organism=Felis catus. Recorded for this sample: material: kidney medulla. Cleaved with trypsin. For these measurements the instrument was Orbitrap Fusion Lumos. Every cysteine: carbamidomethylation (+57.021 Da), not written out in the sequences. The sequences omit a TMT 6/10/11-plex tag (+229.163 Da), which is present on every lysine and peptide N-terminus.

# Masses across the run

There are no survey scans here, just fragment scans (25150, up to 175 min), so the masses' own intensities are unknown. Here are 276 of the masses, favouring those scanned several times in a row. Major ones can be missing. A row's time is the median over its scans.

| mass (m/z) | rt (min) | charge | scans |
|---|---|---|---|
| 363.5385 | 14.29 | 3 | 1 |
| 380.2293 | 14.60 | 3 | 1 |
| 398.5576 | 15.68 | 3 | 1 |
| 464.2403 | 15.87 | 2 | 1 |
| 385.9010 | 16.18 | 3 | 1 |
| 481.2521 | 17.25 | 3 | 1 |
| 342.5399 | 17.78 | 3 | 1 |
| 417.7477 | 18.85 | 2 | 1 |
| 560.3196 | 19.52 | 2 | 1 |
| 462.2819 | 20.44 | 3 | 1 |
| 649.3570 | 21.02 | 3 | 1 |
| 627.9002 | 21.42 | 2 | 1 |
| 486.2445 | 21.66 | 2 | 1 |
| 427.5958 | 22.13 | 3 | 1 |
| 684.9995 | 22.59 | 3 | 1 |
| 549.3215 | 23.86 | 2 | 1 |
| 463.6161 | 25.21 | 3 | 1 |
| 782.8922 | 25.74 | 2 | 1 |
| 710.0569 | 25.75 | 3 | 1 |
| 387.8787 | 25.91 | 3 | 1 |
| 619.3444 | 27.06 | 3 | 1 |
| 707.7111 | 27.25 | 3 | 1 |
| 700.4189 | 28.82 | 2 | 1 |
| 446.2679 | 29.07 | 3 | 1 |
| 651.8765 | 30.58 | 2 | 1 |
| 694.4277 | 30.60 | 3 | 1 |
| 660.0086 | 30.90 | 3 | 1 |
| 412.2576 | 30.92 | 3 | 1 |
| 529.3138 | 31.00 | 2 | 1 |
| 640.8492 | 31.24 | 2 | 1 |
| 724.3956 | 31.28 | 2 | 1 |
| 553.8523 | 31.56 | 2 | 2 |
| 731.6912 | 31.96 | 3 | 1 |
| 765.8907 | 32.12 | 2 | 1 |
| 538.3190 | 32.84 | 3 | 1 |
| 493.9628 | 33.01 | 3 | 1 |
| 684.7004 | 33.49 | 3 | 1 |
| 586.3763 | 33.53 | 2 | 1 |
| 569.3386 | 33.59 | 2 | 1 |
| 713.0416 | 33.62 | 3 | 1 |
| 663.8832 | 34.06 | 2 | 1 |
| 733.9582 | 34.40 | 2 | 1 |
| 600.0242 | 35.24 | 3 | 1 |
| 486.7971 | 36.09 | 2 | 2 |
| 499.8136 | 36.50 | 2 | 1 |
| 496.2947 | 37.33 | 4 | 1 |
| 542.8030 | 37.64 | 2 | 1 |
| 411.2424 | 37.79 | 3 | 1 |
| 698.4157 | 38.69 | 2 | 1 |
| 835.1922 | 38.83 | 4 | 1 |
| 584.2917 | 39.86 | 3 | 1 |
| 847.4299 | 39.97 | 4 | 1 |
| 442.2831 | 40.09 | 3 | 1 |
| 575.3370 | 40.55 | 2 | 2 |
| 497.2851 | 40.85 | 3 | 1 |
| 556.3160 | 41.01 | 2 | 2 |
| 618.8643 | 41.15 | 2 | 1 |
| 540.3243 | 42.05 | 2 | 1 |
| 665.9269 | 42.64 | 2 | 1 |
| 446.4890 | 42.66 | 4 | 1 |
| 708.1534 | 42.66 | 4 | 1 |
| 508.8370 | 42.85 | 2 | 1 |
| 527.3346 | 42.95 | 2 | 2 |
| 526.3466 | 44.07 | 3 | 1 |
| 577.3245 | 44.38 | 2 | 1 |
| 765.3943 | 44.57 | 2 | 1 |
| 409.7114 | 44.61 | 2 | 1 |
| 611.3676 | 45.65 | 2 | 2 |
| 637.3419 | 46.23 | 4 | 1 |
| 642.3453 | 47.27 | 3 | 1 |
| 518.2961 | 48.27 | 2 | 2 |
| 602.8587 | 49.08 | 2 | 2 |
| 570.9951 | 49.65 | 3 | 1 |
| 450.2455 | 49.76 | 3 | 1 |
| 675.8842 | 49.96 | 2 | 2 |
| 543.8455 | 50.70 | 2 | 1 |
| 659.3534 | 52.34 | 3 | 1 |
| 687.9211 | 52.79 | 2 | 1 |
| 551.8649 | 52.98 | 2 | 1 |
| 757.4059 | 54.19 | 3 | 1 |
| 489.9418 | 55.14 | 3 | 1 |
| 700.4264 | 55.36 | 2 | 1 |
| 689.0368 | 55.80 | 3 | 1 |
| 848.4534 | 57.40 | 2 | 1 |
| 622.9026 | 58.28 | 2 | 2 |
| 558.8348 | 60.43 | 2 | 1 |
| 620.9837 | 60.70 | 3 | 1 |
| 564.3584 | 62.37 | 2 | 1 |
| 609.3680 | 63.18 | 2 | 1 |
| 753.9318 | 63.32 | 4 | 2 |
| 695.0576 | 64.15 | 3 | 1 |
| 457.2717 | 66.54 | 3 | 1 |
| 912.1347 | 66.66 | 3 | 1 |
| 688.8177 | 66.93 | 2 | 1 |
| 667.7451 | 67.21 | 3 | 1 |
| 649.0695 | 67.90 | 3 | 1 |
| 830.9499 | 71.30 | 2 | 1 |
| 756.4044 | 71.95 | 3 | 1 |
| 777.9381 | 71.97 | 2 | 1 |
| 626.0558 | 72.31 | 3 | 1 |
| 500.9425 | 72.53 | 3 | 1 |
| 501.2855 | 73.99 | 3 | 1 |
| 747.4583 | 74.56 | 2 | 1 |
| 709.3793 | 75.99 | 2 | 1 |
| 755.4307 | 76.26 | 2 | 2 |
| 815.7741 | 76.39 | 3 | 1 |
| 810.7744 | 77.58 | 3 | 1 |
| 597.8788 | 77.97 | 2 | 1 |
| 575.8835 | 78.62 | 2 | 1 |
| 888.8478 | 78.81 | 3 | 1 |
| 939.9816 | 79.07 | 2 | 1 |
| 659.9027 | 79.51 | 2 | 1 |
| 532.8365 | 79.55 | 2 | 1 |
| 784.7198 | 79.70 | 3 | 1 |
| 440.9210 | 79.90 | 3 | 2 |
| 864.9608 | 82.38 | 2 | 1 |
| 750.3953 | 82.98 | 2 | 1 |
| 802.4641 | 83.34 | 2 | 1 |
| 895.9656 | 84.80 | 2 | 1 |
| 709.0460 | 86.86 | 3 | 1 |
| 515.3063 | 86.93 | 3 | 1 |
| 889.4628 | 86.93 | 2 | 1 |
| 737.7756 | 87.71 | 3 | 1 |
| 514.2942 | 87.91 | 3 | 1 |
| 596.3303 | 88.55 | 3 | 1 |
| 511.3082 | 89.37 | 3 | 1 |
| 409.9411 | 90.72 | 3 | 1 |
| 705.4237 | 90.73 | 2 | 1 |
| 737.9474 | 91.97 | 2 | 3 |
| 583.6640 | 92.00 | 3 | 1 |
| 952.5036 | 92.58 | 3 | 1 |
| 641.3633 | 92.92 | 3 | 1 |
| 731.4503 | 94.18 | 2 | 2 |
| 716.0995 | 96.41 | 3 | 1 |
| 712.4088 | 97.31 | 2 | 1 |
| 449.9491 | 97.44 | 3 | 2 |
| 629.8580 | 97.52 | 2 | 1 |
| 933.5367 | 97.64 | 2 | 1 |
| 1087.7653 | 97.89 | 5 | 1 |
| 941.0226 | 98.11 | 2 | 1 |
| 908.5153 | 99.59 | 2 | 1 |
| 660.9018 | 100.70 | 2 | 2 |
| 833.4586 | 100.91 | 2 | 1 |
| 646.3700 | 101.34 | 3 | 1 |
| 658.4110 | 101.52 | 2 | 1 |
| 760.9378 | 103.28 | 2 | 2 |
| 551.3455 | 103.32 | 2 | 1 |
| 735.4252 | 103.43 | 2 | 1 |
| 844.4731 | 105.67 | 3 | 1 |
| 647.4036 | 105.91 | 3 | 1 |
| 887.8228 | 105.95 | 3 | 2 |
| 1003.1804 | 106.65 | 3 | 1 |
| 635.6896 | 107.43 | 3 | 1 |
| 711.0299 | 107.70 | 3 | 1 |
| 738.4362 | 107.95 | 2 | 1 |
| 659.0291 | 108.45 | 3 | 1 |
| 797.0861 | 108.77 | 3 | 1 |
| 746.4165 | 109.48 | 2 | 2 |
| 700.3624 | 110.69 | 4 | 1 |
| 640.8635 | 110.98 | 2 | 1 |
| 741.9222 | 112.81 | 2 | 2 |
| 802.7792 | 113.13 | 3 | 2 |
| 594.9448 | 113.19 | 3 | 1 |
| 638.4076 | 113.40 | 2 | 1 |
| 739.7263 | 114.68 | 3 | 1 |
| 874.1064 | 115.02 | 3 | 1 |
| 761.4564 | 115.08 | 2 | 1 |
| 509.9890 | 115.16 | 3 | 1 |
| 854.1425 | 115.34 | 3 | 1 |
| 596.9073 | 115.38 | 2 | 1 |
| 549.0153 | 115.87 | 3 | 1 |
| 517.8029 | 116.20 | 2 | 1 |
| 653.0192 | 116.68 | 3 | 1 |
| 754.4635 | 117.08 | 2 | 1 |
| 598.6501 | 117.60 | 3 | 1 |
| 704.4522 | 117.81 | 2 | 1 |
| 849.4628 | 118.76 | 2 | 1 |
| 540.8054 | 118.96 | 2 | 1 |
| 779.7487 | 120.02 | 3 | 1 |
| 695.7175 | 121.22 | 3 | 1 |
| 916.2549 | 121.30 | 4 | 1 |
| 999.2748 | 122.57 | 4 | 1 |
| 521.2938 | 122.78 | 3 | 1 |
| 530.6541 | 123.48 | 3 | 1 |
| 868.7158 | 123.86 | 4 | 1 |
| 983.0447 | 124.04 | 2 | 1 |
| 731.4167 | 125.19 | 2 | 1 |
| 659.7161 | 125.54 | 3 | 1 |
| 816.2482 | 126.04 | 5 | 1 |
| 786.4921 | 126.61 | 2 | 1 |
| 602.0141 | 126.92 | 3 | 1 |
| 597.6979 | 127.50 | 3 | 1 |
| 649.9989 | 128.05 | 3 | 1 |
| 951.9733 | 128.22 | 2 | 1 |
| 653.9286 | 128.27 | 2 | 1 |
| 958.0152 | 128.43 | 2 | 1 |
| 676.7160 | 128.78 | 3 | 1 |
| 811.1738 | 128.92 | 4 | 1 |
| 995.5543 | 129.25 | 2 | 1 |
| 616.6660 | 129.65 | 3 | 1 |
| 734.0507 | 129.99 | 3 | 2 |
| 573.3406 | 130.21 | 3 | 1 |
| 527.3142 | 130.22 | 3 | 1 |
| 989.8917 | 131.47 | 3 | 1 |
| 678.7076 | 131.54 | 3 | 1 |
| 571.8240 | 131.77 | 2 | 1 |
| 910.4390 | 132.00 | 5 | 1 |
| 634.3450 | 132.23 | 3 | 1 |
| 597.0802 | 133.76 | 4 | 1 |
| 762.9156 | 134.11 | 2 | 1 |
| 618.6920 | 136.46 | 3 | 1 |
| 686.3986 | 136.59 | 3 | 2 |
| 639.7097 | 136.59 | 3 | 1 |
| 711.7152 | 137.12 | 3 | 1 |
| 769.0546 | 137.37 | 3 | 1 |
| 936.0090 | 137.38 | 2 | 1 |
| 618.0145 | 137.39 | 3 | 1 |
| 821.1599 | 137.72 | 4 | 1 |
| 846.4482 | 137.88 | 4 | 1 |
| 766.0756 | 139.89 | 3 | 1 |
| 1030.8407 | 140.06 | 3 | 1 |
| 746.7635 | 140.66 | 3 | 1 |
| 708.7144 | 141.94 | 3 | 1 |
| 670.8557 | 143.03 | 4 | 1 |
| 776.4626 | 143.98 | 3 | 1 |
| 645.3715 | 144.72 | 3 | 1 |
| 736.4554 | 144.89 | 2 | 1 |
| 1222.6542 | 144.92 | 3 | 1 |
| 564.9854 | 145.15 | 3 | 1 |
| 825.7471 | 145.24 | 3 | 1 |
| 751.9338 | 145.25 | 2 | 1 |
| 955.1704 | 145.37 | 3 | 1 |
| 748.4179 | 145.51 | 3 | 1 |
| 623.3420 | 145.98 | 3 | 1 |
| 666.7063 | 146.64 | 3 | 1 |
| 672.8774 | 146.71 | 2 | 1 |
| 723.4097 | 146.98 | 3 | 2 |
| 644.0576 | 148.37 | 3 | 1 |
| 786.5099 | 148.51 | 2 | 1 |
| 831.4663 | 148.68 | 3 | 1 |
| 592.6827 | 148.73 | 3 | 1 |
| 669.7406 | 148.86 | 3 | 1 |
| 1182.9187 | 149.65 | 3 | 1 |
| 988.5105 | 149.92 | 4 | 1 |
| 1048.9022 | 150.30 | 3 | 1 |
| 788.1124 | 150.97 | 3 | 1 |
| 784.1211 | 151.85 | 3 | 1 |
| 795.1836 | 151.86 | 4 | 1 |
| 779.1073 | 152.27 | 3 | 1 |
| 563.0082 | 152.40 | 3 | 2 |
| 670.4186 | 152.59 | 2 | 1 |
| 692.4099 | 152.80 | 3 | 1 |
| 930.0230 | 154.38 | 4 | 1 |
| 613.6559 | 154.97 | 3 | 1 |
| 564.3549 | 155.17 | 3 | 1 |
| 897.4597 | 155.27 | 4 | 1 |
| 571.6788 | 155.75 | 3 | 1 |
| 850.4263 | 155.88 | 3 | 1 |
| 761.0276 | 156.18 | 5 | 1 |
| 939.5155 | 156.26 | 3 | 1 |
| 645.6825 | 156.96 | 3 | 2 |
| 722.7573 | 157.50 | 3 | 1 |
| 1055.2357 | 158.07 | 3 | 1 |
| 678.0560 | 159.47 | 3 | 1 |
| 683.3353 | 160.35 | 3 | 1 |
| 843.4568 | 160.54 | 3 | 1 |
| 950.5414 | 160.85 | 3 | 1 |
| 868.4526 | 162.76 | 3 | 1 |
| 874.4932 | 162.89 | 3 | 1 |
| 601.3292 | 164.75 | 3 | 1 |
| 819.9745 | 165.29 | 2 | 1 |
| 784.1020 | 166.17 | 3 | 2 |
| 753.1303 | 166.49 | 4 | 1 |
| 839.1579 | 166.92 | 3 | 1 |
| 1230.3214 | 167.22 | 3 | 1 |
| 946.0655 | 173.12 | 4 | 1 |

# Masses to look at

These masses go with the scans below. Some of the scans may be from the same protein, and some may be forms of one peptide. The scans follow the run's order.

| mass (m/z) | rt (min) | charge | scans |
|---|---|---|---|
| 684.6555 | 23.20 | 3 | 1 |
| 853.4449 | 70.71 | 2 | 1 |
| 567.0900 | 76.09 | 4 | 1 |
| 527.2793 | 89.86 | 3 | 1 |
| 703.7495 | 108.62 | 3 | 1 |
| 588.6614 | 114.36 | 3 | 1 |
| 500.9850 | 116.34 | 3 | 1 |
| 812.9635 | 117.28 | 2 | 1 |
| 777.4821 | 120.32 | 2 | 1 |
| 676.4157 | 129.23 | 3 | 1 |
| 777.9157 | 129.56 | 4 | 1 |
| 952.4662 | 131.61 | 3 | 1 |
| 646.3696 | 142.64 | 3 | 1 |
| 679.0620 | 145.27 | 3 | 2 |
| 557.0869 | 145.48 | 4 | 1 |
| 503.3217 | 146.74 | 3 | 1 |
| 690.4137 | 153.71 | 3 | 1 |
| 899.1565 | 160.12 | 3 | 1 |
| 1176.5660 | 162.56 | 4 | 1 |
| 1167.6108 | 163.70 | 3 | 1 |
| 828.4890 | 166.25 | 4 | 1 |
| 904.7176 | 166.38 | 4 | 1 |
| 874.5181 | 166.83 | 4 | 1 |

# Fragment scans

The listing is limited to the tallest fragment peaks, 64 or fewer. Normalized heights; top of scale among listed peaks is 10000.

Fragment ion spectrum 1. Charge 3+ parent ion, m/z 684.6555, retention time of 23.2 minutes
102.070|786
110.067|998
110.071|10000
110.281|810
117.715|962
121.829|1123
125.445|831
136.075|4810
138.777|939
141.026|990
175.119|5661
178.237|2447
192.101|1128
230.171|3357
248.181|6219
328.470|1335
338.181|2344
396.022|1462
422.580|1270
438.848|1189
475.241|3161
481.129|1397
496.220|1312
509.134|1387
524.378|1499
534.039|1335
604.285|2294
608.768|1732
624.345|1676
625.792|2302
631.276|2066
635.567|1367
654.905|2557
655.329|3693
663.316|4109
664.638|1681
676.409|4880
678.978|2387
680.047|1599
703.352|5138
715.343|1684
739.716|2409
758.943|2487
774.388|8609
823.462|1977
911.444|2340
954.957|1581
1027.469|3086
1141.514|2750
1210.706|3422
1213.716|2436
Annotated peaks: immonium H (110.071), immonium Y (136.075), y(1) (175.119), cleaved tag (230.171), y(2) (338.181), y(3) (475.241), y(4) (604.285), b(10)-NH3^2 (631.276), b(3) (655.329), parent-NH3^3 (678.978), y(5) (703.352), y(6) (774.388), y(7) (911.444), b(8) (1027.469), b(9) (1141.514)
Assignment: YFDGSGGNNHAVEHYR [firm, 99%]
Protein: Triosephosphate isomerase (USP5, A0ABI7XRR2)

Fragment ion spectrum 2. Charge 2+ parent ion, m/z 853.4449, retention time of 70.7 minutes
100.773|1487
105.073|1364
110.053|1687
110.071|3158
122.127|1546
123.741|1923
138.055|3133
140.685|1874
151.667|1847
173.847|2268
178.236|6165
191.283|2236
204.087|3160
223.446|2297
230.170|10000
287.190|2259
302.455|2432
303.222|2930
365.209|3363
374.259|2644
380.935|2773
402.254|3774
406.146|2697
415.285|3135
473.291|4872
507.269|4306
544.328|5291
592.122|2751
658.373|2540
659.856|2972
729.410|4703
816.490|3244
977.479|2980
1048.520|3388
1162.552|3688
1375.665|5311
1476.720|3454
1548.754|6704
Annotated peaks: cleaved tag (230.170), a(1) (303.222), a(2) (374.259), b(2) (402.254), b(3) (473.291), y(4) (507.269), b(4) (544.328), b(5) (658.373), b(6) (729.410), y(10) (977.479), y(11) (1048.520), y(12) (1162.552), y(15) (1375.665)
Assignment: TAAANAAAGAAENAFR [good, 90%]
Protein: Secretory carrier-associated membrane protein (SCAMP3, A0ABI7WZ06)

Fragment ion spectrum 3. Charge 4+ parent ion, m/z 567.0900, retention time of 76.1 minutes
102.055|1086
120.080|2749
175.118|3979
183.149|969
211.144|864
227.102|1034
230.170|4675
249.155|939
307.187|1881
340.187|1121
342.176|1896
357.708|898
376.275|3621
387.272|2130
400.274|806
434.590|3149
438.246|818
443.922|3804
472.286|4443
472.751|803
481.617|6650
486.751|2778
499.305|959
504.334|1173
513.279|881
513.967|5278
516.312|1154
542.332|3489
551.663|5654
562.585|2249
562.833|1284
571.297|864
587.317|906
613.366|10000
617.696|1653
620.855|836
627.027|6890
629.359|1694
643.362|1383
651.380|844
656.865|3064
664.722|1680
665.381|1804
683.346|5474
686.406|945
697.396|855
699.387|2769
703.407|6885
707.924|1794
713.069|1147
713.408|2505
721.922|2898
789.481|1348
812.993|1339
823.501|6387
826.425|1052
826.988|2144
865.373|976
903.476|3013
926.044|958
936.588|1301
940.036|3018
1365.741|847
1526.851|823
Annotated peaks: immonium E (102.055), y(1) (175.118), int(LP-CO) (183.149), int(LP) (211.144), int(PE) (227.102), cleaved tag (230.170), b(2)-NH3^2 (249.155), y(5)^2 (307.187), int(LPE) (340.187), b(4)^2 (357.708), y(3) (387.272), b(7)^3 (443.922), b(8)^3 (481.617), b(6)^2 (486.751), b(9)^3 (513.967), y(4) (516.312), b(10)^3 (551.663), parent-H2O^4 (562.585), parent-NH3^4 (562.833), y(5) (613.366), b(12)^3 (627.027), b(7)-NH3^2 (656.865), b(13)^3 (664.722), b(7)^2 (665.381), b(8)-NH3^2 (713.408), b(8)^2 (721.922), y(7) (823.501), b(5)-NH3 (826.425), b(10)^2 (826.988), y(8) (936.588), b(12)^2 (940.036)
Assignment: RQAEEEKLPLPELVR [firm, 99%]
Protein: Triosephosphate isomerase (USP5, A0ABI7XRR2)

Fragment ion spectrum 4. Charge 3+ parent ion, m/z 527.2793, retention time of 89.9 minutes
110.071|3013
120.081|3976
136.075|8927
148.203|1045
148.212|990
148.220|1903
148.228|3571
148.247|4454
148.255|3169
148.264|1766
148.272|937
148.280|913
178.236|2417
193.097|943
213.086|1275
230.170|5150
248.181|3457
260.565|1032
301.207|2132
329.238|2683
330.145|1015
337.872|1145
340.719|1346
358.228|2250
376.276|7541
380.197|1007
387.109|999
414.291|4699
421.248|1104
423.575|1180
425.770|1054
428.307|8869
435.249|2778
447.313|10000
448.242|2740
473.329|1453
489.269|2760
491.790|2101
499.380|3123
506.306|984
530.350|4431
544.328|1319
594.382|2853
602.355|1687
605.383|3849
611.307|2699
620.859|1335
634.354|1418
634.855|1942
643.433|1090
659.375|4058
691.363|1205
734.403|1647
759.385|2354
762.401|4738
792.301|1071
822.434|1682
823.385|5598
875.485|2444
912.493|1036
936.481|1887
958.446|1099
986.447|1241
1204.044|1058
Annotated peaks: immonium F (120.081), immonium Y (136.075), cleaved tag (230.170), b(1) (301.207), y(1) (376.276), y(2) (447.313), b(2) (448.242), y(3) (594.382), b(3) (611.307), b(5)-CH4SO (759.385), b(5) (823.385), b(6) (986.447)
Assignment: AM[+15.9949]YPDYFAK [firm, 99%]
Protein: NADH dehydrogenase [ubiquinone] 1 beta subcomplex subunit 9 (NDUFB9, A0ABI7YNV7)

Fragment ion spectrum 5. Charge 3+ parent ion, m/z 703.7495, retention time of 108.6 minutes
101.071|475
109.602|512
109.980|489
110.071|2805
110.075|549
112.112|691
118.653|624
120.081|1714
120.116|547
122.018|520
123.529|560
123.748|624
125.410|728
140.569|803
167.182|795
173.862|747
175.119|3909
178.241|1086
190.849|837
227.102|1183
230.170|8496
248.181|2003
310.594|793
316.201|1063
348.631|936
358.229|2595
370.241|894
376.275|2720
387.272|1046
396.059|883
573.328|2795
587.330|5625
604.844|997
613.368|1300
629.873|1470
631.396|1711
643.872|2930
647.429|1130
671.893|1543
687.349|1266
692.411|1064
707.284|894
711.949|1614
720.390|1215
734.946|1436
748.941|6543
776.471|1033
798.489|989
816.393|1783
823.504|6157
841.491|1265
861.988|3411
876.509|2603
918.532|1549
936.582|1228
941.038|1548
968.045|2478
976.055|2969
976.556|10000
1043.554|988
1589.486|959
Compared with scan 3, the neutral mass is about 156.10 Da lighter. Recurring here: that scan's y(1), y(3), y(5), y(7) and y(8). Shifted by that mass, divided by the ion's charge: scan 3's b(7)^2 to 587.330 (b(6)^2 here), b(8)^2 to 643.872 (b(7)^2 here), b(10)^2 to 748.941 (b(9)^2 here), b(12)^2 to 861.988 (b(11)^2 here).
Annotated peaks: immonium Q (101.071), y(1) (175.119), int(PE) (227.102), cleaved tag (230.170), b(1) (358.229), y(3)-NH3 (370.241), y(3) (387.272), b(6)^2 (587.330), y(5) (613.368), b(7)^2 (643.872), y(9)^2 (647.429), b(4) (687.349), y(10)^2 (711.949), b(9)^2 (748.941), y(11)^2 (776.471), b(5) (816.393), y(7) (823.504), b(11)^2 (861.988), y(13)^2 (876.509), b(12)^2 (918.532), y(8) (936.582)
Assignment: QAEEEKLPLPELVR [firm, 99%]
Protein: Triosephosphate isomerase (USP5, A0ABI7XRR2)

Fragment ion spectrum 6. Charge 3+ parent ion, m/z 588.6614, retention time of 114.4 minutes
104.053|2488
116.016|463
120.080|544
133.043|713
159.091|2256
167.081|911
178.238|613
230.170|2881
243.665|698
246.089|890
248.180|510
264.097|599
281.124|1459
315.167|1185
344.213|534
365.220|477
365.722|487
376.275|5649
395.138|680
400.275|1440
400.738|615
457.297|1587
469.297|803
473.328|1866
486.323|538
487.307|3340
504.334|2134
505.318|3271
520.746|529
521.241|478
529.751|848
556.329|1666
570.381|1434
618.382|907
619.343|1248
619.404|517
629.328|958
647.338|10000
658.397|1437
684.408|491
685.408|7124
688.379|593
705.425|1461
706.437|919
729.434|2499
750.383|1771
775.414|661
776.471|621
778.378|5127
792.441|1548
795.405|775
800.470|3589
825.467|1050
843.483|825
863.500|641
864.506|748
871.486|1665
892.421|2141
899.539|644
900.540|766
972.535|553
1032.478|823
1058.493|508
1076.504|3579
Annotated peaks: immonium W (159.091), cleaved tag (230.170), b(1) (344.213), y(1) (376.275), b(2) (457.297), y(2)-H2O (486.323), y(2)-NH3 (487.307), y(2) (504.334), b(3) (570.381), y(3) (618.382), b(4) (685.408), y(4)-NH3 (688.379), y(5)-NH3 (775.414), y(5) (792.441), b(5) (871.486), b(6) (972.535)
Assignment: NILDWTSSNQK [firm, 99%]
Protein: Alpha-galactosidase (GLA, A0ABI7Y955)

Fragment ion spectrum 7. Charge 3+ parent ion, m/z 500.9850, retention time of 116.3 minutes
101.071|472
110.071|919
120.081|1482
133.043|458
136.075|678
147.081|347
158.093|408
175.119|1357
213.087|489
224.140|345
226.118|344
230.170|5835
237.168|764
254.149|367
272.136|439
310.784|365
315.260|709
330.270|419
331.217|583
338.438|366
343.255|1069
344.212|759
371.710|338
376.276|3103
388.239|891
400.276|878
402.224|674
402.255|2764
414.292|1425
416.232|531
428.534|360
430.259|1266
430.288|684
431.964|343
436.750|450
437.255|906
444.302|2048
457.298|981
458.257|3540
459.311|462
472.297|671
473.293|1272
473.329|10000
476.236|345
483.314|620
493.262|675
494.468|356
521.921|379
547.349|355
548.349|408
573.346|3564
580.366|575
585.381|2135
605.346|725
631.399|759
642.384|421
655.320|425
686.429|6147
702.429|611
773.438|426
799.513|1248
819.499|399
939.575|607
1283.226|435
Annotated peaks: cleaved tag (230.170), y(2)^2 (237.168), a(1) (315.260), b(1) (343.255), y(1) (376.276), b(2) (444.302), y(2) (473.329), b(3) (573.346), y(4) (631.399), b(4) (686.429), y(5) (702.429), b(5) (799.513), b(7)-H2O (939.575)
Assignment: LTEIIASAPK [firm, 99%]
Protein: Nuclear export mediator factor (NEMF, A0ABI7WHG4)

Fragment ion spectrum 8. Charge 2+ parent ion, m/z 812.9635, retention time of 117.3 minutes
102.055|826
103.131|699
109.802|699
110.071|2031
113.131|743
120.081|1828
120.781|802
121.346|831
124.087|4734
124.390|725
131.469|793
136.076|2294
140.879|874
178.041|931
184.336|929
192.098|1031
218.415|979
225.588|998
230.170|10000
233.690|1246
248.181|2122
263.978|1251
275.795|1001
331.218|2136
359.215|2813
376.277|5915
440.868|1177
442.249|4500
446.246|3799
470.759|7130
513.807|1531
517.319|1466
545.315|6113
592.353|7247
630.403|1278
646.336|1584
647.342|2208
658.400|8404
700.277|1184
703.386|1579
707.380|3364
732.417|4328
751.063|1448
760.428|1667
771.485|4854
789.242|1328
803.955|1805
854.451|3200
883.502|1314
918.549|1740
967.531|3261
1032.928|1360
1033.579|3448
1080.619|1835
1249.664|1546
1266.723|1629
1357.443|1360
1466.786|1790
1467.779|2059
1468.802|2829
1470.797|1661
Annotated peaks: immonium E (102.055), immonium F (120.081), cleaved tag (230.170), a(1) (331.218), b(1) (359.215), y(1) (376.277), b(2) (446.246), a(3) (517.319), b(3) (545.315), y(3) (592.353), a(4) (630.403), b(4) (658.400), y(4) (707.380), b(5) (771.485), parent-H2O^2 (803.955), y(5) (854.451), b(6) (918.549), y(6) (967.531), b(7) (1033.579), y(7) (1080.619), b(9) (1249.664), y(9) (1266.723)
Assignment: ESVLLFDSEK [firm, 99%]
Protein: Aminopeptidase (ERAP1, A0ABI7WVQ6)

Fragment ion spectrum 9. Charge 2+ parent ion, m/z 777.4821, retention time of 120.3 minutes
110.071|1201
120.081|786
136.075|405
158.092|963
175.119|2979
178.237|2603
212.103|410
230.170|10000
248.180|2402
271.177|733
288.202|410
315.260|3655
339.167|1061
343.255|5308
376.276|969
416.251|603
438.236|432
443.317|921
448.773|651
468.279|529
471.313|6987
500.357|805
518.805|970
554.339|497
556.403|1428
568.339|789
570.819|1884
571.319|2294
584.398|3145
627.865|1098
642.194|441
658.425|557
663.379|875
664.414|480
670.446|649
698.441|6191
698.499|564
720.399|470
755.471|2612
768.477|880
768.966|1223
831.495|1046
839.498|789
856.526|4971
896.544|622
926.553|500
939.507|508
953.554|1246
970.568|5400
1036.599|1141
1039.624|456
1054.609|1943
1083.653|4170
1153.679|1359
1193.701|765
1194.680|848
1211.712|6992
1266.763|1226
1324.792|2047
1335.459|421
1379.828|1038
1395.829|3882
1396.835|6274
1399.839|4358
Annotated peaks: y(1)-NH3 (158.092), y(1) (175.119), int(NP) (212.103), cleaved tag (230.170), y(2)-NH3 (271.177), y(2) (288.202), a(1) (315.260), b(1) (343.255), a(2) (443.317), b(2) (471.313), y(4) (500.357), a(3) (556.403), b(3) (584.398), y(6) (658.425), a(4) (670.446), b(4) (698.441), parent-H2O^2 (768.477), parent-NH3^2 (768.966), y(8)-NH3 (839.498), y(8) (856.526), b(6) (896.544), b(7) (953.554), y(9) (970.568), b(8)-H2O (1036.599), b(8) (1054.609), y(10) (1083.653), b(9) (1153.679), y(11)-H2O (1193.701), y(11)-NH3 (1194.680), y(11) (1211.712), b(10) (1266.763)
Assignment: IQINPTGTVLLR [firm, 99%]
Protein: Alpha-galactosidase (GLA, A0ABI7Y955)

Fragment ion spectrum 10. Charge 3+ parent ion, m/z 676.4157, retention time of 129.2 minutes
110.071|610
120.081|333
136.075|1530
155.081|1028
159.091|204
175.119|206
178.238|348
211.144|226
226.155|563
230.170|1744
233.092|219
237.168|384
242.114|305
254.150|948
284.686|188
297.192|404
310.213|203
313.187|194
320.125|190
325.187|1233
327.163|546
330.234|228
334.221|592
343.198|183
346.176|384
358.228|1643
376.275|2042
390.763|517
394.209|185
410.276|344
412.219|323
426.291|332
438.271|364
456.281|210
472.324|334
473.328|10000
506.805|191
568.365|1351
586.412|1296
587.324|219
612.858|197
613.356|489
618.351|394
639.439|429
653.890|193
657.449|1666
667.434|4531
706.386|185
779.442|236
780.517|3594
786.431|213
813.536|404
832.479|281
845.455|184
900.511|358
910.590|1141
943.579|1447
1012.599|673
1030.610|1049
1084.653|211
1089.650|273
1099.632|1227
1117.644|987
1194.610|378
Annotated peaks: immonium Y (136.075), int(PG) (155.081), int(PL) (211.144), cleaved tag (230.170), y(2)^2 (237.168), int(SPG) (242.114), int(PGV) (254.150), int(PLV) (310.213), int(PGVA) (325.187), a(1) (330.234), b(1) (358.228), y(1) (376.275), int(PGVAL) (438.271), y(2) (473.328), b(3) (568.365), y(3) (586.412), y(4)-H2O (639.439), y(4) (657.449), b(4) (667.434), b(5) (780.517), y(6) (813.536), y(7) (910.590), b(6) (943.579), b(7)-H2O (1012.599), b(7) (1030.610), y(9) (1084.653), a(8) (1089.650), b(8)-H2O (1099.632), b(8) (1117.644)
Assignment: QPLVIYSSPGVALPK [firm, 99%]
Protein: Choline/carnitine acyltransferase domain-containing protein (CRAT, A0ABI7XV32)

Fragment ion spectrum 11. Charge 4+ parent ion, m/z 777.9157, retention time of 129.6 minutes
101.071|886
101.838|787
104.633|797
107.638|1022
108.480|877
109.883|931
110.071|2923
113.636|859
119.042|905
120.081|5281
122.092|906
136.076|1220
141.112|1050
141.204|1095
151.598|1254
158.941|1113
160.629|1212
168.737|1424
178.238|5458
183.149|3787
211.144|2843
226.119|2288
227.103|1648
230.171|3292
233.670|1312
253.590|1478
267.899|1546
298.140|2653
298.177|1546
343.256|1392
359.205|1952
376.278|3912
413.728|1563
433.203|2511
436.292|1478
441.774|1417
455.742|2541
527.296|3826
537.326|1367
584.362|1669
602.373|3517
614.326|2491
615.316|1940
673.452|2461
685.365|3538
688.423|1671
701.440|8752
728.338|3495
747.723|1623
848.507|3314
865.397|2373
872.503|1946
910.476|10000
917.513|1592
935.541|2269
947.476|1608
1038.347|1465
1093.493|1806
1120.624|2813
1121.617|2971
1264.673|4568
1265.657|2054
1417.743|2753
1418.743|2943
Annotated peaks: immonium Q (101.071), immonium F (120.081), int(PI-CO) (183.149), int(PI) (211.144), int(QP) (226.119), int(PE) (227.103), cleaved tag (230.171), int(PEA) (298.140), int(PIS) (298.177), y(3) (359.205), y(9)^2 (455.742), y(5) (527.296), b(4)-H2O (584.362), b(4) (602.373), y(6) (614.326), y(7) (685.365), b(5) (701.440), b(6) (848.507), y(9) (910.476), b(7) (935.541), y(11) (1120.624), b(11) (1264.673), y(14) (1417.743), y(14) 13C (1418.743)
Assignment: GLTTVFSGSGQPISQPEAPLPQASPAPSR as its M+2 isotope [good, 90%]
Protein: WH2 domain-containing protein (ESPN, A0ABI7ZD47)

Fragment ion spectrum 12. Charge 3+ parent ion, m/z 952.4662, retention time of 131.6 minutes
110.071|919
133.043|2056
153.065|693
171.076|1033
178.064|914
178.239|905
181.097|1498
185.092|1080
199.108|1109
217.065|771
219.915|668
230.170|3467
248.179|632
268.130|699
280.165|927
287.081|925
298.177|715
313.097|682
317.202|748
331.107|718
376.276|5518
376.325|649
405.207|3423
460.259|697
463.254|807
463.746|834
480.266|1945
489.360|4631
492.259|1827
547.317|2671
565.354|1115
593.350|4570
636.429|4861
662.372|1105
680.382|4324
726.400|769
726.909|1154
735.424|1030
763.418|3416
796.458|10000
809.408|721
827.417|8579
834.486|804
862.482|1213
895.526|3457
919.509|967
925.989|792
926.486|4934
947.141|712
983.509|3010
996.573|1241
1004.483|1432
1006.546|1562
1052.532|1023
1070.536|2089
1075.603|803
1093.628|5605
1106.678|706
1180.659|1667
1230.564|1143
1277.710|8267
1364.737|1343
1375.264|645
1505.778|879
Annotated peaks: immonium C(cam) (133.043), int(PT-H2O) (181.097), int(SP) (185.092), int(PT) (199.108), cleaved tag (230.170), int(PTV-H2O) (280.165), int(PTV) (298.177), b(1) (317.202), y(1) (376.276), b(2) (480.266), y(2) (489.360), y(7)^2 (547.317), a(3) (565.354), b(3) (593.350), y(3) (636.429), b(4)-H2O (662.372), b(4) (680.382), b(5)-CH4SO (763.418), y(4) (796.458), b(5)-H2O (809.408), b(5) (827.417), b(6)-CH4SO (862.482), y(5) (895.526), b(7)-CH4SO (919.509), b(6) (926.486), b(7) (983.509), y(6) (996.573), b(8)-CH4SO (1006.546), b(8)-H2O (1052.532), b(8) (1070.536), y(7) (1093.628), y(8) (1180.659), b(9) (1230.564), y(9) (1277.710), y(10) (1364.737)
Assignment: SYLSM[+15.9949]VGSCCTSPSPTVCFLK [firm, 99%]
Protein: Vitamin D-binding protein (GC, A0ABI7XRM3)

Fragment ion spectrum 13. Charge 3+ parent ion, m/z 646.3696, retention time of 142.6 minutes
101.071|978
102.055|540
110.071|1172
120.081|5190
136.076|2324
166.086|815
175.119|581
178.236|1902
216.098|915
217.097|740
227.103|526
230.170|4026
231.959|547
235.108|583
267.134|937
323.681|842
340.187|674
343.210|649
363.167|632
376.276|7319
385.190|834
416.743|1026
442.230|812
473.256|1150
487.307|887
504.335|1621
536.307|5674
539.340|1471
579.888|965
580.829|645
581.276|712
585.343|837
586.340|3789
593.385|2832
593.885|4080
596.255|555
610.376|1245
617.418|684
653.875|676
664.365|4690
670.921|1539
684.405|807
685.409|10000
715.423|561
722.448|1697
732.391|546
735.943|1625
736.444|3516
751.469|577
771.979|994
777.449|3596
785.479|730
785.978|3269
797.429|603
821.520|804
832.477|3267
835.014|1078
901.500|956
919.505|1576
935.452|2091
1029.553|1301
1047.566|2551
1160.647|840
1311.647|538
Annotated peaks: immonium Q (101.071), immonium E (102.055), immonium F (120.081), int(SQ) (216.098), int(FS-H2O) (217.097), cleaved tag (230.170), int(FS) (235.108), int(FSQ) (363.167), y(1) (376.276), b(2) (473.256), y(2) (536.307), b(3) (586.340), y(3) (664.365), b(4) (685.409), y(4) (777.449), b(5) (832.477), b(6)-H2O (901.500), b(6) (919.505), b(7)-H2O (1029.553), b(7) (1047.566), b(8) (1160.647)
Assignment: NELVFSQLLQCK [firm, 99%]
Protein: Ankyrin repeat and FYVE domain containing 1 (ANKFY1, A0ABI7XGR6)

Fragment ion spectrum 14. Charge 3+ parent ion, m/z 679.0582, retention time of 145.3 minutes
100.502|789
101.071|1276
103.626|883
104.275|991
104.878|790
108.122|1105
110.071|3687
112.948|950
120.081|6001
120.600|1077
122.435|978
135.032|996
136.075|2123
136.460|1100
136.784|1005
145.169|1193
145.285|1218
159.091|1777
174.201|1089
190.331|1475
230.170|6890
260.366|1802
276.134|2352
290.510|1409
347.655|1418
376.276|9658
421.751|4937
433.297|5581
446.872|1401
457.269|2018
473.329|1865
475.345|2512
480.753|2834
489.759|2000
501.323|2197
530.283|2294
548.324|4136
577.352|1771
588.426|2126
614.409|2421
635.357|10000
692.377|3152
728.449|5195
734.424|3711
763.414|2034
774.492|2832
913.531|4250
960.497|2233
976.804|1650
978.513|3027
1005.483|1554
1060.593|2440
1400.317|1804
Annotated peaks: immonium Q (101.071), immonium F (120.081), cleaved tag (230.170), int(FQ) (276.134), y(1) (376.276), y(2) (433.297), a(3) (473.329), b(3) (501.323), y(3) (548.324), b(4) (614.409), y(4) (635.357), b(5) (728.449), y(5) (734.424), b(7) (913.531), b(8) (1060.593)
Assignment: ASLINNAFQLVSN[+0.9840]GK [firm, 99%]
Protein: Aminopeptidase (ERAP1, A0ABI7WVQ6)

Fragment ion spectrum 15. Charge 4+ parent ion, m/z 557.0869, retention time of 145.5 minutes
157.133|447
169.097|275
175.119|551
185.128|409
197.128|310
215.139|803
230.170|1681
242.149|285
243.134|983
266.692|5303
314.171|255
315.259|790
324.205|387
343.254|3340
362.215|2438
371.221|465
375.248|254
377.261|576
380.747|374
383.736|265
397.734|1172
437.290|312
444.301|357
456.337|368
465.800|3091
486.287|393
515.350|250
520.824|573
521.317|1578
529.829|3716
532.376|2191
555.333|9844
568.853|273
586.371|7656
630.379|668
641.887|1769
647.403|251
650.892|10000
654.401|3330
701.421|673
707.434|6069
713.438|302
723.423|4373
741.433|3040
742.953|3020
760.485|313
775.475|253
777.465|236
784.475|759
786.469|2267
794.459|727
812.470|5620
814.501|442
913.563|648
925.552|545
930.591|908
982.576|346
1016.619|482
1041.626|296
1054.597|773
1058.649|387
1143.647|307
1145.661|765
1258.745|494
Annotated peaks: int(AL-CO) (157.133), y(1) (175.119), int(AL) (185.128), int(LE-CO) (215.139), cleaved tag (230.170), int(LQ) (242.149), int(LE) (243.134), y(2)^2 (266.692), int(ALE) (314.171), a(1) (315.259), y(3)^2 (324.205), b(1) (343.254), y(4)^2 (380.747), y(5)^2 (437.290), y(6)^2 (465.800), y(2)-NH3 (515.350), y(7)-H2O^2 (520.824), y(7)-NH3^2 (521.317), y(7)^2 (529.829), y(2) (532.376), b(3) (555.333), y(8)^2 (586.371), y(3)-NH3 (630.379), y(9)-H2O^2 (641.887), y(3) (647.403), y(9)^2 (650.892), b(4) (654.401), y(10)^2 (707.434), a(5) (713.438), b(5)-H2O (723.423), b(5) (741.433), y(11)^2 (742.953), y(4) (760.485), y(12)-H2O^2 (777.465), a(6) (784.475), y(12)^2 (786.469), b(6)-H2O (794.459), b(6) (812.470), y(6)-NH3 (913.563), b(7) (925.552), y(6) (930.591), y(7)-NH3 (1041.626), b(8) (1054.597), y(7) (1058.649)
Assignment: LPDVSALELQGLIDKR [firm, 99%]
Protein: Vitamin D-binding protein (GC, A0ABI7XRM3)

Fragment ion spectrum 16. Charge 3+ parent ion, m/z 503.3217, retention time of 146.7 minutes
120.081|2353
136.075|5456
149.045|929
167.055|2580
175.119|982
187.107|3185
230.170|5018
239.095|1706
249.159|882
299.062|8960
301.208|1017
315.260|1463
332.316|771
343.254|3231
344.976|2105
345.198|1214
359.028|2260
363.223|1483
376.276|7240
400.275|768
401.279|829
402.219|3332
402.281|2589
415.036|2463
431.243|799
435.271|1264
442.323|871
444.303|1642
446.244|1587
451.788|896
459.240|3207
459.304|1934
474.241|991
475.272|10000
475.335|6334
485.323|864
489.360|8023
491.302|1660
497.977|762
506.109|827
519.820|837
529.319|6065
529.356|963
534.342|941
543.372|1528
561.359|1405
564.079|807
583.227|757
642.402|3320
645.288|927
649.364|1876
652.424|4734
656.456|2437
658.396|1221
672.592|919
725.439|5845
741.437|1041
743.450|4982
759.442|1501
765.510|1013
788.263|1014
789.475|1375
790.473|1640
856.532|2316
Annotated peaks: immonium Y (136.075), cleaved tag (230.170), b(1) (301.208), y(1) (376.276), y(2) (489.360), b(3) (529.319), b(4) (642.402), y(3) (652.424), b(5)-H2O (725.439), b(5) (743.450), y(4) (765.510), b(6) (856.532)
Assignment: ALDLTLYLK [firm, 99%]
Protein: Aminopeptidase (ERAP1, A0ABI7WVQ6)

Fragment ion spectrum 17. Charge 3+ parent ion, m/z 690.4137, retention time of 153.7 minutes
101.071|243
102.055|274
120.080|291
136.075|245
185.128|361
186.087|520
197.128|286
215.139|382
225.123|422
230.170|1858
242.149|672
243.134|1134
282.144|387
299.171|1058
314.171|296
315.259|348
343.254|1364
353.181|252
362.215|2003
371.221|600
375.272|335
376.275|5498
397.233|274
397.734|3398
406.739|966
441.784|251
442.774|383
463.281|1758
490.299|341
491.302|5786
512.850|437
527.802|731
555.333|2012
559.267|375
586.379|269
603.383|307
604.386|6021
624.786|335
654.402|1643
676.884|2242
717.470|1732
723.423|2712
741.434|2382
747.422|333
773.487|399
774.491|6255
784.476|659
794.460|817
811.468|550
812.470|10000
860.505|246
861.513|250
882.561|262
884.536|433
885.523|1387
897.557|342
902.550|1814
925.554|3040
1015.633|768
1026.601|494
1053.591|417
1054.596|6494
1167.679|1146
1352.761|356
Compared with scan 15, this peptide measures about 156.10 Da lighter. The peaks in common include scan 15's b(1), b(3), b(4), b(5), b(6), b(7) and b(8). Moved by the same mass: scan 15's y(2) to 376.275 (y(1) here), y(3) to 491.302 (y(2) here), y(4) to 604.386 (y(3) here), y(6) to 774.491 (y(5) here), y(7) to 902.550 (y(6) here).
Annotated peaks: immonium Q (101.071), immonium E (102.055), int(AL) (185.128), int(QG) (186.087), int(LE-CO) (215.139), int(LE-H2O) (225.123), cleaved tag (230.170), int(LQ) (242.149), int(LE) (243.134), int(LQG) (299.171), int(ALE) (314.171), a(1) (315.259), b(1) (343.254), y(1) (376.275), y(6)-H2O^2 (442.774), y(2) (491.302), b(3) (555.333), y(3)-H2O (586.379), y(3) (604.386), b(4) (654.402), y(4) (717.470), b(5)-H2O (723.423), b(5) (741.434), y(5) (774.491), a(6) (784.476), b(6)-H2O (794.460), b(6) (812.470), y(6)-H2O (884.536), y(6)-NH3 (885.523), a(7) (897.557), y(6) (902.550), b(7) (925.554), y(7) (1015.633), a(8) (1026.601), b(8) (1054.596), b(9) (1167.679), b(11) (1352.761)
Assignment: LPDVSALELQGLIDK [firm, 99%]
Protein: Vitamin D-binding protein (GC, A0ABI7XRM3)

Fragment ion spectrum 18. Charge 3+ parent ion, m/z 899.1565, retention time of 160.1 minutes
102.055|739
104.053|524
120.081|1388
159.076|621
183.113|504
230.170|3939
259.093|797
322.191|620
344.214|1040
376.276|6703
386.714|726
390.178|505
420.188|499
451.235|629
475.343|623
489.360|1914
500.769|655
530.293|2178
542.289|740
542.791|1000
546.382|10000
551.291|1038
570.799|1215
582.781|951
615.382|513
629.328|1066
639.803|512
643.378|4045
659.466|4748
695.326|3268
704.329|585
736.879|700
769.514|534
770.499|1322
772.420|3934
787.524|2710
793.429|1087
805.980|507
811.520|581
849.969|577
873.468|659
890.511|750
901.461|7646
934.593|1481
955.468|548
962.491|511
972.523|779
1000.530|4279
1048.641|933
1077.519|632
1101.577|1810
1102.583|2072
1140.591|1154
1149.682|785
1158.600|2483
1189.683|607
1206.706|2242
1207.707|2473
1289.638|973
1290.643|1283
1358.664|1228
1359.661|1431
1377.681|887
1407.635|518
Annotated peaks: immonium E (102.055), immonium M (104.053), immonium F (120.081), int(TG) (159.076), cleaved tag (230.170), int(EE) (259.093), b(1) (344.214), y(1) (376.276), int(NFQ) (390.178), int(GTNF) (420.188), y(2) (489.360), b(2) (530.293), y(3) (546.382), a(3) (615.382), b(3) (643.378), y(4) (659.466), y(5)-NH3 (770.499), b(4) (772.420), y(5) (787.524), a(5) (873.468), b(5) (901.461), y(6) (934.593), b(6) (1000.530), y(7) (1048.641), b(7) (1101.577), b(7) 13C (1102.583), b(8)-H2O (1140.591), y(8) (1149.682), b(8) (1158.600), y(9)-NH3 (1189.683), y(9) (1206.706), y(9) 13C (1207.707), b(9) (1289.638), b(9) 13C (1290.643), b(10)-H2O (1358.664), b(10)-H2O 13C (1359.661)
Assignment: NWIEEVTGMSIGTNFQLGLK [firm, 99%]
Protein: Calponin (CNN3, A0ABI7Y7Y3)

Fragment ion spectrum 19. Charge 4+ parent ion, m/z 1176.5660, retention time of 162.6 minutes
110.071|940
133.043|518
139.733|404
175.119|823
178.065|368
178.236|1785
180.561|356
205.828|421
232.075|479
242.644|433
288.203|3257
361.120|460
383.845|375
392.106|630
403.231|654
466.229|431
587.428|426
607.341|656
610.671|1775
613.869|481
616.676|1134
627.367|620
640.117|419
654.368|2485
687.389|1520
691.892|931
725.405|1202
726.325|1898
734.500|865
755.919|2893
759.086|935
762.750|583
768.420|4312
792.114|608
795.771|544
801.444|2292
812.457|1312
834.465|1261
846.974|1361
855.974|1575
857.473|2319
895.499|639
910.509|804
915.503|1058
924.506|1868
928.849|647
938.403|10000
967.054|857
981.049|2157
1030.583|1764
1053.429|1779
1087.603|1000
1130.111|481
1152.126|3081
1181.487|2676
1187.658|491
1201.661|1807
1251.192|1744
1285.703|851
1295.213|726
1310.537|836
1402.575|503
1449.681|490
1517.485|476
Annotated peaks: immonium H (110.071), immonium C(cam) (133.043), y(1) (175.119), int(AC) (232.075), y(2) (288.203), int(EAC) (361.120), int(ACC) (392.106), y(3) (403.231), b(1) (587.428), b(12)^3 (616.676), b(7)^2 (627.367), b(13)^3 (654.368), b(14)^3 (687.389), b(8)^2 (691.892), b(15)^3 (725.405), y(5) (726.325), b(2) (734.500), b(9)^2 (755.919), b(16)^3 (768.420), b(17)^3 (801.444), b(10)^2 (812.457), b(18)^3 (834.465), b(11)-H2O^2 (846.974), b(11)^2 (855.974), b(12)-H2O^2 (915.503), b(12)^2 (924.506), y(7) (938.403), b(13)^2 (981.049), b(14)^2 (1030.583), y(8) (1053.429), b(15)^2 (1087.603), b(16)^2 (1152.126), y(10) (1181.487), b(17)^2 (1201.661), b(18)^2 (1251.192), b(19)-H2O^2 (1285.703), y(11) (1310.537)
Assignment: KFPSSTFEQISHLVNEVVSLTEACCAEGADPDCYDLR [firm, 99%]
Protein: Vitamin D-binding protein (GC, A0ABI7XRM3)

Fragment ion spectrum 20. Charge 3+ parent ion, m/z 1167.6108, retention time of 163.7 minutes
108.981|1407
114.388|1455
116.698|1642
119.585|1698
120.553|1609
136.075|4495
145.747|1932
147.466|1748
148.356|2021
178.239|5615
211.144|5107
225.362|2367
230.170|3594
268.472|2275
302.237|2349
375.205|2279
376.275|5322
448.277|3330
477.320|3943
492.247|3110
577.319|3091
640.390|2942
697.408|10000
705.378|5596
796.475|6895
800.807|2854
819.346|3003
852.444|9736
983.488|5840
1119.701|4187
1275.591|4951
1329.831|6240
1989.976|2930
Annotated peaks: immonium Y (136.075), int(PL) (211.144), cleaved tag (230.170), y(1) (376.275), b(2) (448.277), y(2) (477.320), b(3) (577.319), y(3) (640.390), y(4) (697.408), b(4) (705.378), y(5) (796.475), b(5) (852.444), b(6) (983.488), y(8) (1119.701), b(8) (1275.591), y(10) (1329.831)
Assignment: FAEQFMYEYSINYGQAPLPLLVGYTK [firm, 99%]
Protein: Vitamin D-binding protein (GC, A0ABI7XRM3)

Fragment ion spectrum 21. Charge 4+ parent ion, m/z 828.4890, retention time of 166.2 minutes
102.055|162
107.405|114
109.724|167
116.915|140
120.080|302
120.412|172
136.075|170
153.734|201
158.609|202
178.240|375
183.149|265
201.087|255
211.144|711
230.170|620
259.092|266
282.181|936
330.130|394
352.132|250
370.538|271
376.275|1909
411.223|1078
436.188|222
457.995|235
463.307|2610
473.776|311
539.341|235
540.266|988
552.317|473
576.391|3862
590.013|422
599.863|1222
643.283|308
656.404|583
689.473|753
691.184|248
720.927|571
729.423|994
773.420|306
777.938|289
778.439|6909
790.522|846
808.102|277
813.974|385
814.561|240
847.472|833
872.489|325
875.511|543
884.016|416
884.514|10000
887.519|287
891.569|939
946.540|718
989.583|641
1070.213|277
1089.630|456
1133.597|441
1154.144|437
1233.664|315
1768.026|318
Annotated peaks: immonium E (102.055), int(LP-CO) (183.149), int(AE) (201.087), int(LP) (211.144), cleaved tag (230.170), int(EE) (259.092), int(PLA) (282.181), int(AEE) (330.130), y(1) (376.275), int(PLAE) (411.223), y(2) (463.307), int(PLAEE) (540.266), y(3) (576.391), b(7)^2 (599.863), b(8)^2 (656.404), y(4) (689.473), b(9)^2 (720.927), b(10)^2 (778.439), y(5) (790.522), b(3) (814.561), b(12)-H2O^2 (875.511), b(12)^2 (884.514), y(6) (891.569), b(14)^2 (989.583), b(16)^2 (1089.630), b(17)^2 (1154.144), b(12) (1768.026)
Assignment: QKVPTADLEDVLPLAEEITTILSK [firm, 99%]
Protein: Vitamin D-binding protein (GC, A0ABI7XRM3)

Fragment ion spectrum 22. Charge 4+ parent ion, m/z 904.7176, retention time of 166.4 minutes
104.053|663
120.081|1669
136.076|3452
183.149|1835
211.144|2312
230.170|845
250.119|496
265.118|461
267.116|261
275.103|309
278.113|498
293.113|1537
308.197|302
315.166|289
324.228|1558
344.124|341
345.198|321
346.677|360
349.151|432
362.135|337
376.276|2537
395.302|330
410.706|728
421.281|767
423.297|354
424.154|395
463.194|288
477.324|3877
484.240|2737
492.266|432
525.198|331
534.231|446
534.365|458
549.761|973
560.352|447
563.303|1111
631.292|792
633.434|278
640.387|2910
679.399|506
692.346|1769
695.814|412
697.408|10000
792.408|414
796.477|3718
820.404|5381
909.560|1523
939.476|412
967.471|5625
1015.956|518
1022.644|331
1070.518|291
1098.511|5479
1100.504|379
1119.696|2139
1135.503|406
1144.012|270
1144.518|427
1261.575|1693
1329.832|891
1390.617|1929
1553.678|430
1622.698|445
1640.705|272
Compared with scan 20, the neutral mass is about 115.03 Da heavier. Recurring here: scan 20's y(1), y(2), y(3), y(4), y(5), y(8) and y(10). Moved by the same mass: scan 20's b(2) to 563.303 (b(3) here), b(3) to 692.346 (b(4) here), b(4) to 820.404 (b(5) here), b(5) to 967.471 (b(6) here), b(6) to 1098.511 (b(7) here).
Annotated peaks: immonium M (104.053), immonium F (120.081), immonium Y (136.076), int(PL-CO) (183.149), int(PL) (211.144), cleaved tag (230.170), int(NY-CO) (250.119), int(YT) (265.118), int(YE-H2O) (275.103), int(NY) (278.113), int(YE) (293.113), int(PLP) (308.197), int(SIN) (315.166), int(LPL) (324.228), b(1) (345.198), int(YGQ) (349.151), y(1) (376.276), int(PLPL) (421.281), int(PLLV) (423.297), int(MYE) (424.154), int(NYGQ) (463.194), y(2) (477.324), b(2) (492.266), int(PLPLL) (534.365), y(8)^2 (560.352), b(3) (563.303), int(PLPLLV) (633.434), y(3) (640.387), y(4)-H2O (679.399), b(4) (692.346), y(4) (697.408), a(5) (792.408), y(5) (796.477), b(5) (820.404), y(6) (909.560), a(6) (939.476), b(6) (967.471), y(7) (1022.644), a(7) (1070.518), b(7) (1098.511), y(8) (1119.696), b(8) (1261.575), y(10) (1329.832), b(9) (1390.617), b(10) (1553.678), b(11)-H2O (1622.698), b(11) (1640.705)
Assignment: DFAEQFMYEYSINYGQAPLPLLVGYTK [firm, 99%]
Protein: Vitamin D-binding protein (GC, A0ABI7XRM3)

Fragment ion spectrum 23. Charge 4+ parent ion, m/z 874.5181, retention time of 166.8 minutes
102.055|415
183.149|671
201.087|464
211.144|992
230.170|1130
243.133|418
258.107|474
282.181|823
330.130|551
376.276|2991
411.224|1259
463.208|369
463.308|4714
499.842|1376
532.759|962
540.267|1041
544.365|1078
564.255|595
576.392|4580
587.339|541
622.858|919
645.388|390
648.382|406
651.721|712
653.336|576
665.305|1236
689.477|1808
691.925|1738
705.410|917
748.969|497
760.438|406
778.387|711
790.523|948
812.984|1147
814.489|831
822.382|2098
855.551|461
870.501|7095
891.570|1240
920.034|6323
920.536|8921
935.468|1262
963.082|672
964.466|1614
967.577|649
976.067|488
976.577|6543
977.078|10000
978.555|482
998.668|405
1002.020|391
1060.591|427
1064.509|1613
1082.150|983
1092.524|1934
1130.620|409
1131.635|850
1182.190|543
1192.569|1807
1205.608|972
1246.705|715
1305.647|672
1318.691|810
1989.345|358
Against scan 21, this peptide measures about 184.12 Da heavier. Shared peaks include that scan's y(1), y(2), y(3), y(4), y(5) and y(6). Shifted by that mass, divided by the ion's charge: scan 21's b(3) to 998.668 (b(5) here), b(7)^2 to 691.925 (b(9)^2 here), b(9)^2 to 812.984 (b(11)^2 here), b(10)^2 to 870.501 (b(12)^2 here), b(12)^2 to 976.577 (b(14)^2 here).
Annotated peaks: immonium E (102.055), int(LP-CO) (183.149), int(AE) (201.087), int(LP) (211.144), cleaved tag (230.170), int(LE) (243.133), int(PLA) (282.181), int(AEE) (330.130), y(1) (376.276), int(PLAE) (411.224), y(2) (463.308), b(5)^2 (499.842), int(PLAEE) (540.267), y(3) (576.392), y(4) (689.477), b(9)^2 (691.925), y(5) (790.523), b(11)^2 (812.984), b(12)^2 (870.501), y(6) (891.570), b(13)^2 (920.034), b(13)^2 13C (920.536), b(14)-H2O^2 (967.577), b(14)^2 (976.577), b(14)^2 13C (977.078), b(5) (998.668)
Assignment: LAQKVPTADLEDVLPLAEEITTILSK [good, 90%]
Protein: Vitamin D-binding protein (GC, A0ABI7XRM3)

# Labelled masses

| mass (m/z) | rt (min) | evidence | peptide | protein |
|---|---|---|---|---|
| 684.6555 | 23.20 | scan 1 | YFDGSGGNNHAVEHYR | USP5 |
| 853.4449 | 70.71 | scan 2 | TAAANAAAGAAENAFR | SCAMP3 |
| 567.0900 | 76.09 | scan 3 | RQAEEEKLPLPELVR | USP5 |
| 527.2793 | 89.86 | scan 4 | AM[+15.9949]YPDYFAK | NDUFB9 |
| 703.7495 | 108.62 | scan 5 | QAEEEKLPLPELVR | USP5 |
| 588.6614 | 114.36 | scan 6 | NILDWTSSNQK | GLA |
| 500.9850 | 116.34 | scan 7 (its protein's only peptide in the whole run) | LTEIIASAPK | NEMF (rests on one peptide) |
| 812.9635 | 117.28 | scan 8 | ESVLLFDSEK | ERAP1 |
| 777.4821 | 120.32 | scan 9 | IQINPTGTVLLR | GLA |
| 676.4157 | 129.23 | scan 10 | QPLVIYSSPGVALPK | CRAT |
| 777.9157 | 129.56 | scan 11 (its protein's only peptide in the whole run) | GLTTVFSGSGQPISQPEAPLPQASPAPSR as its M+2 isotope | ESPN (rests on one peptide) |
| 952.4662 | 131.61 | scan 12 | SYLSM[+15.9949]VGSCCTSPSPTVCFLK | Vitamin D-binding protein (A0ABI7XRM3) |
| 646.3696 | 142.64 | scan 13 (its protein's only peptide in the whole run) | NELVFSQLLQCK | ANKFY1 (rests on one peptide) |
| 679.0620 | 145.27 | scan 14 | ASLINNAFQLVSN[+0.9840]GK | ERAP1 |
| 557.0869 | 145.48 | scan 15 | LPDVSALELQGLIDKR | Vitamin D-binding protein (A0ABI7XRM3) |
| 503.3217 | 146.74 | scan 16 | ALDLTLYLK | ERAP1 |
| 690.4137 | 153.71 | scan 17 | LPDVSALELQGLIDK | Vitamin D-binding protein (A0ABI7XRM3) |
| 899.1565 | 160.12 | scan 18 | NWIEEVTGMSIGTNFQLGLK | CNN3 |
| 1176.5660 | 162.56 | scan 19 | KFPSSTFEQISHLVNEVVSLTEACCAEGADPDCYDLR | Vitamin D-binding protein (A0ABI7XRM3) |
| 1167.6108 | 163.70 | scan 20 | FAEQFMYEYSINYGQAPLPLLVGYTK | Vitamin D-binding protein (A0ABI7XRM3) |
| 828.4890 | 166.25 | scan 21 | QKVPTADLEDVLPLAEEITTILSK | Vitamin D-binding protein (A0ABI7XRM3) |
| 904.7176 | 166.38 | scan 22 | DFAEQFMYEYSINYGQAPLPLLVGYTK | Vitamin D-binding protein (A0ABI7XRM3) |
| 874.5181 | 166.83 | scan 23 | LAQKVPTADLEDVLPLAEEITTILSK | Vitamin D-binding protein (A0ABI7XRM3) |

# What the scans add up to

- Scans 1, 3 and 5: 3 peptides of Triosephosphate isomerase (USP5, A0ABI7XRR2). These scans cover residues 256-271 and 543-557 of its 1090 residues.
- Scans 6 and 9: 2 peptides of Alpha-galactosidase (GLA, A0ABI7Y955). These scans cover residues 246-256 and 410-421 of its 425 residues.
- Scans 8, 14 and 16: 3 peptides of Aminopeptidase (ERAP1, A0ABI7WVQ6). These scans cover residues 365-374, 673-687 and 693-701 of its 977 residues.
- Scans 12, 15, 17, 19, 20, 21, 22 and 23: 8 peptides of Vitamin D-binding protein (GC, A0ABI7XRM3). These scans cover residues 51-87, 154-201, 239-264 and 430-445 of its 474 residues.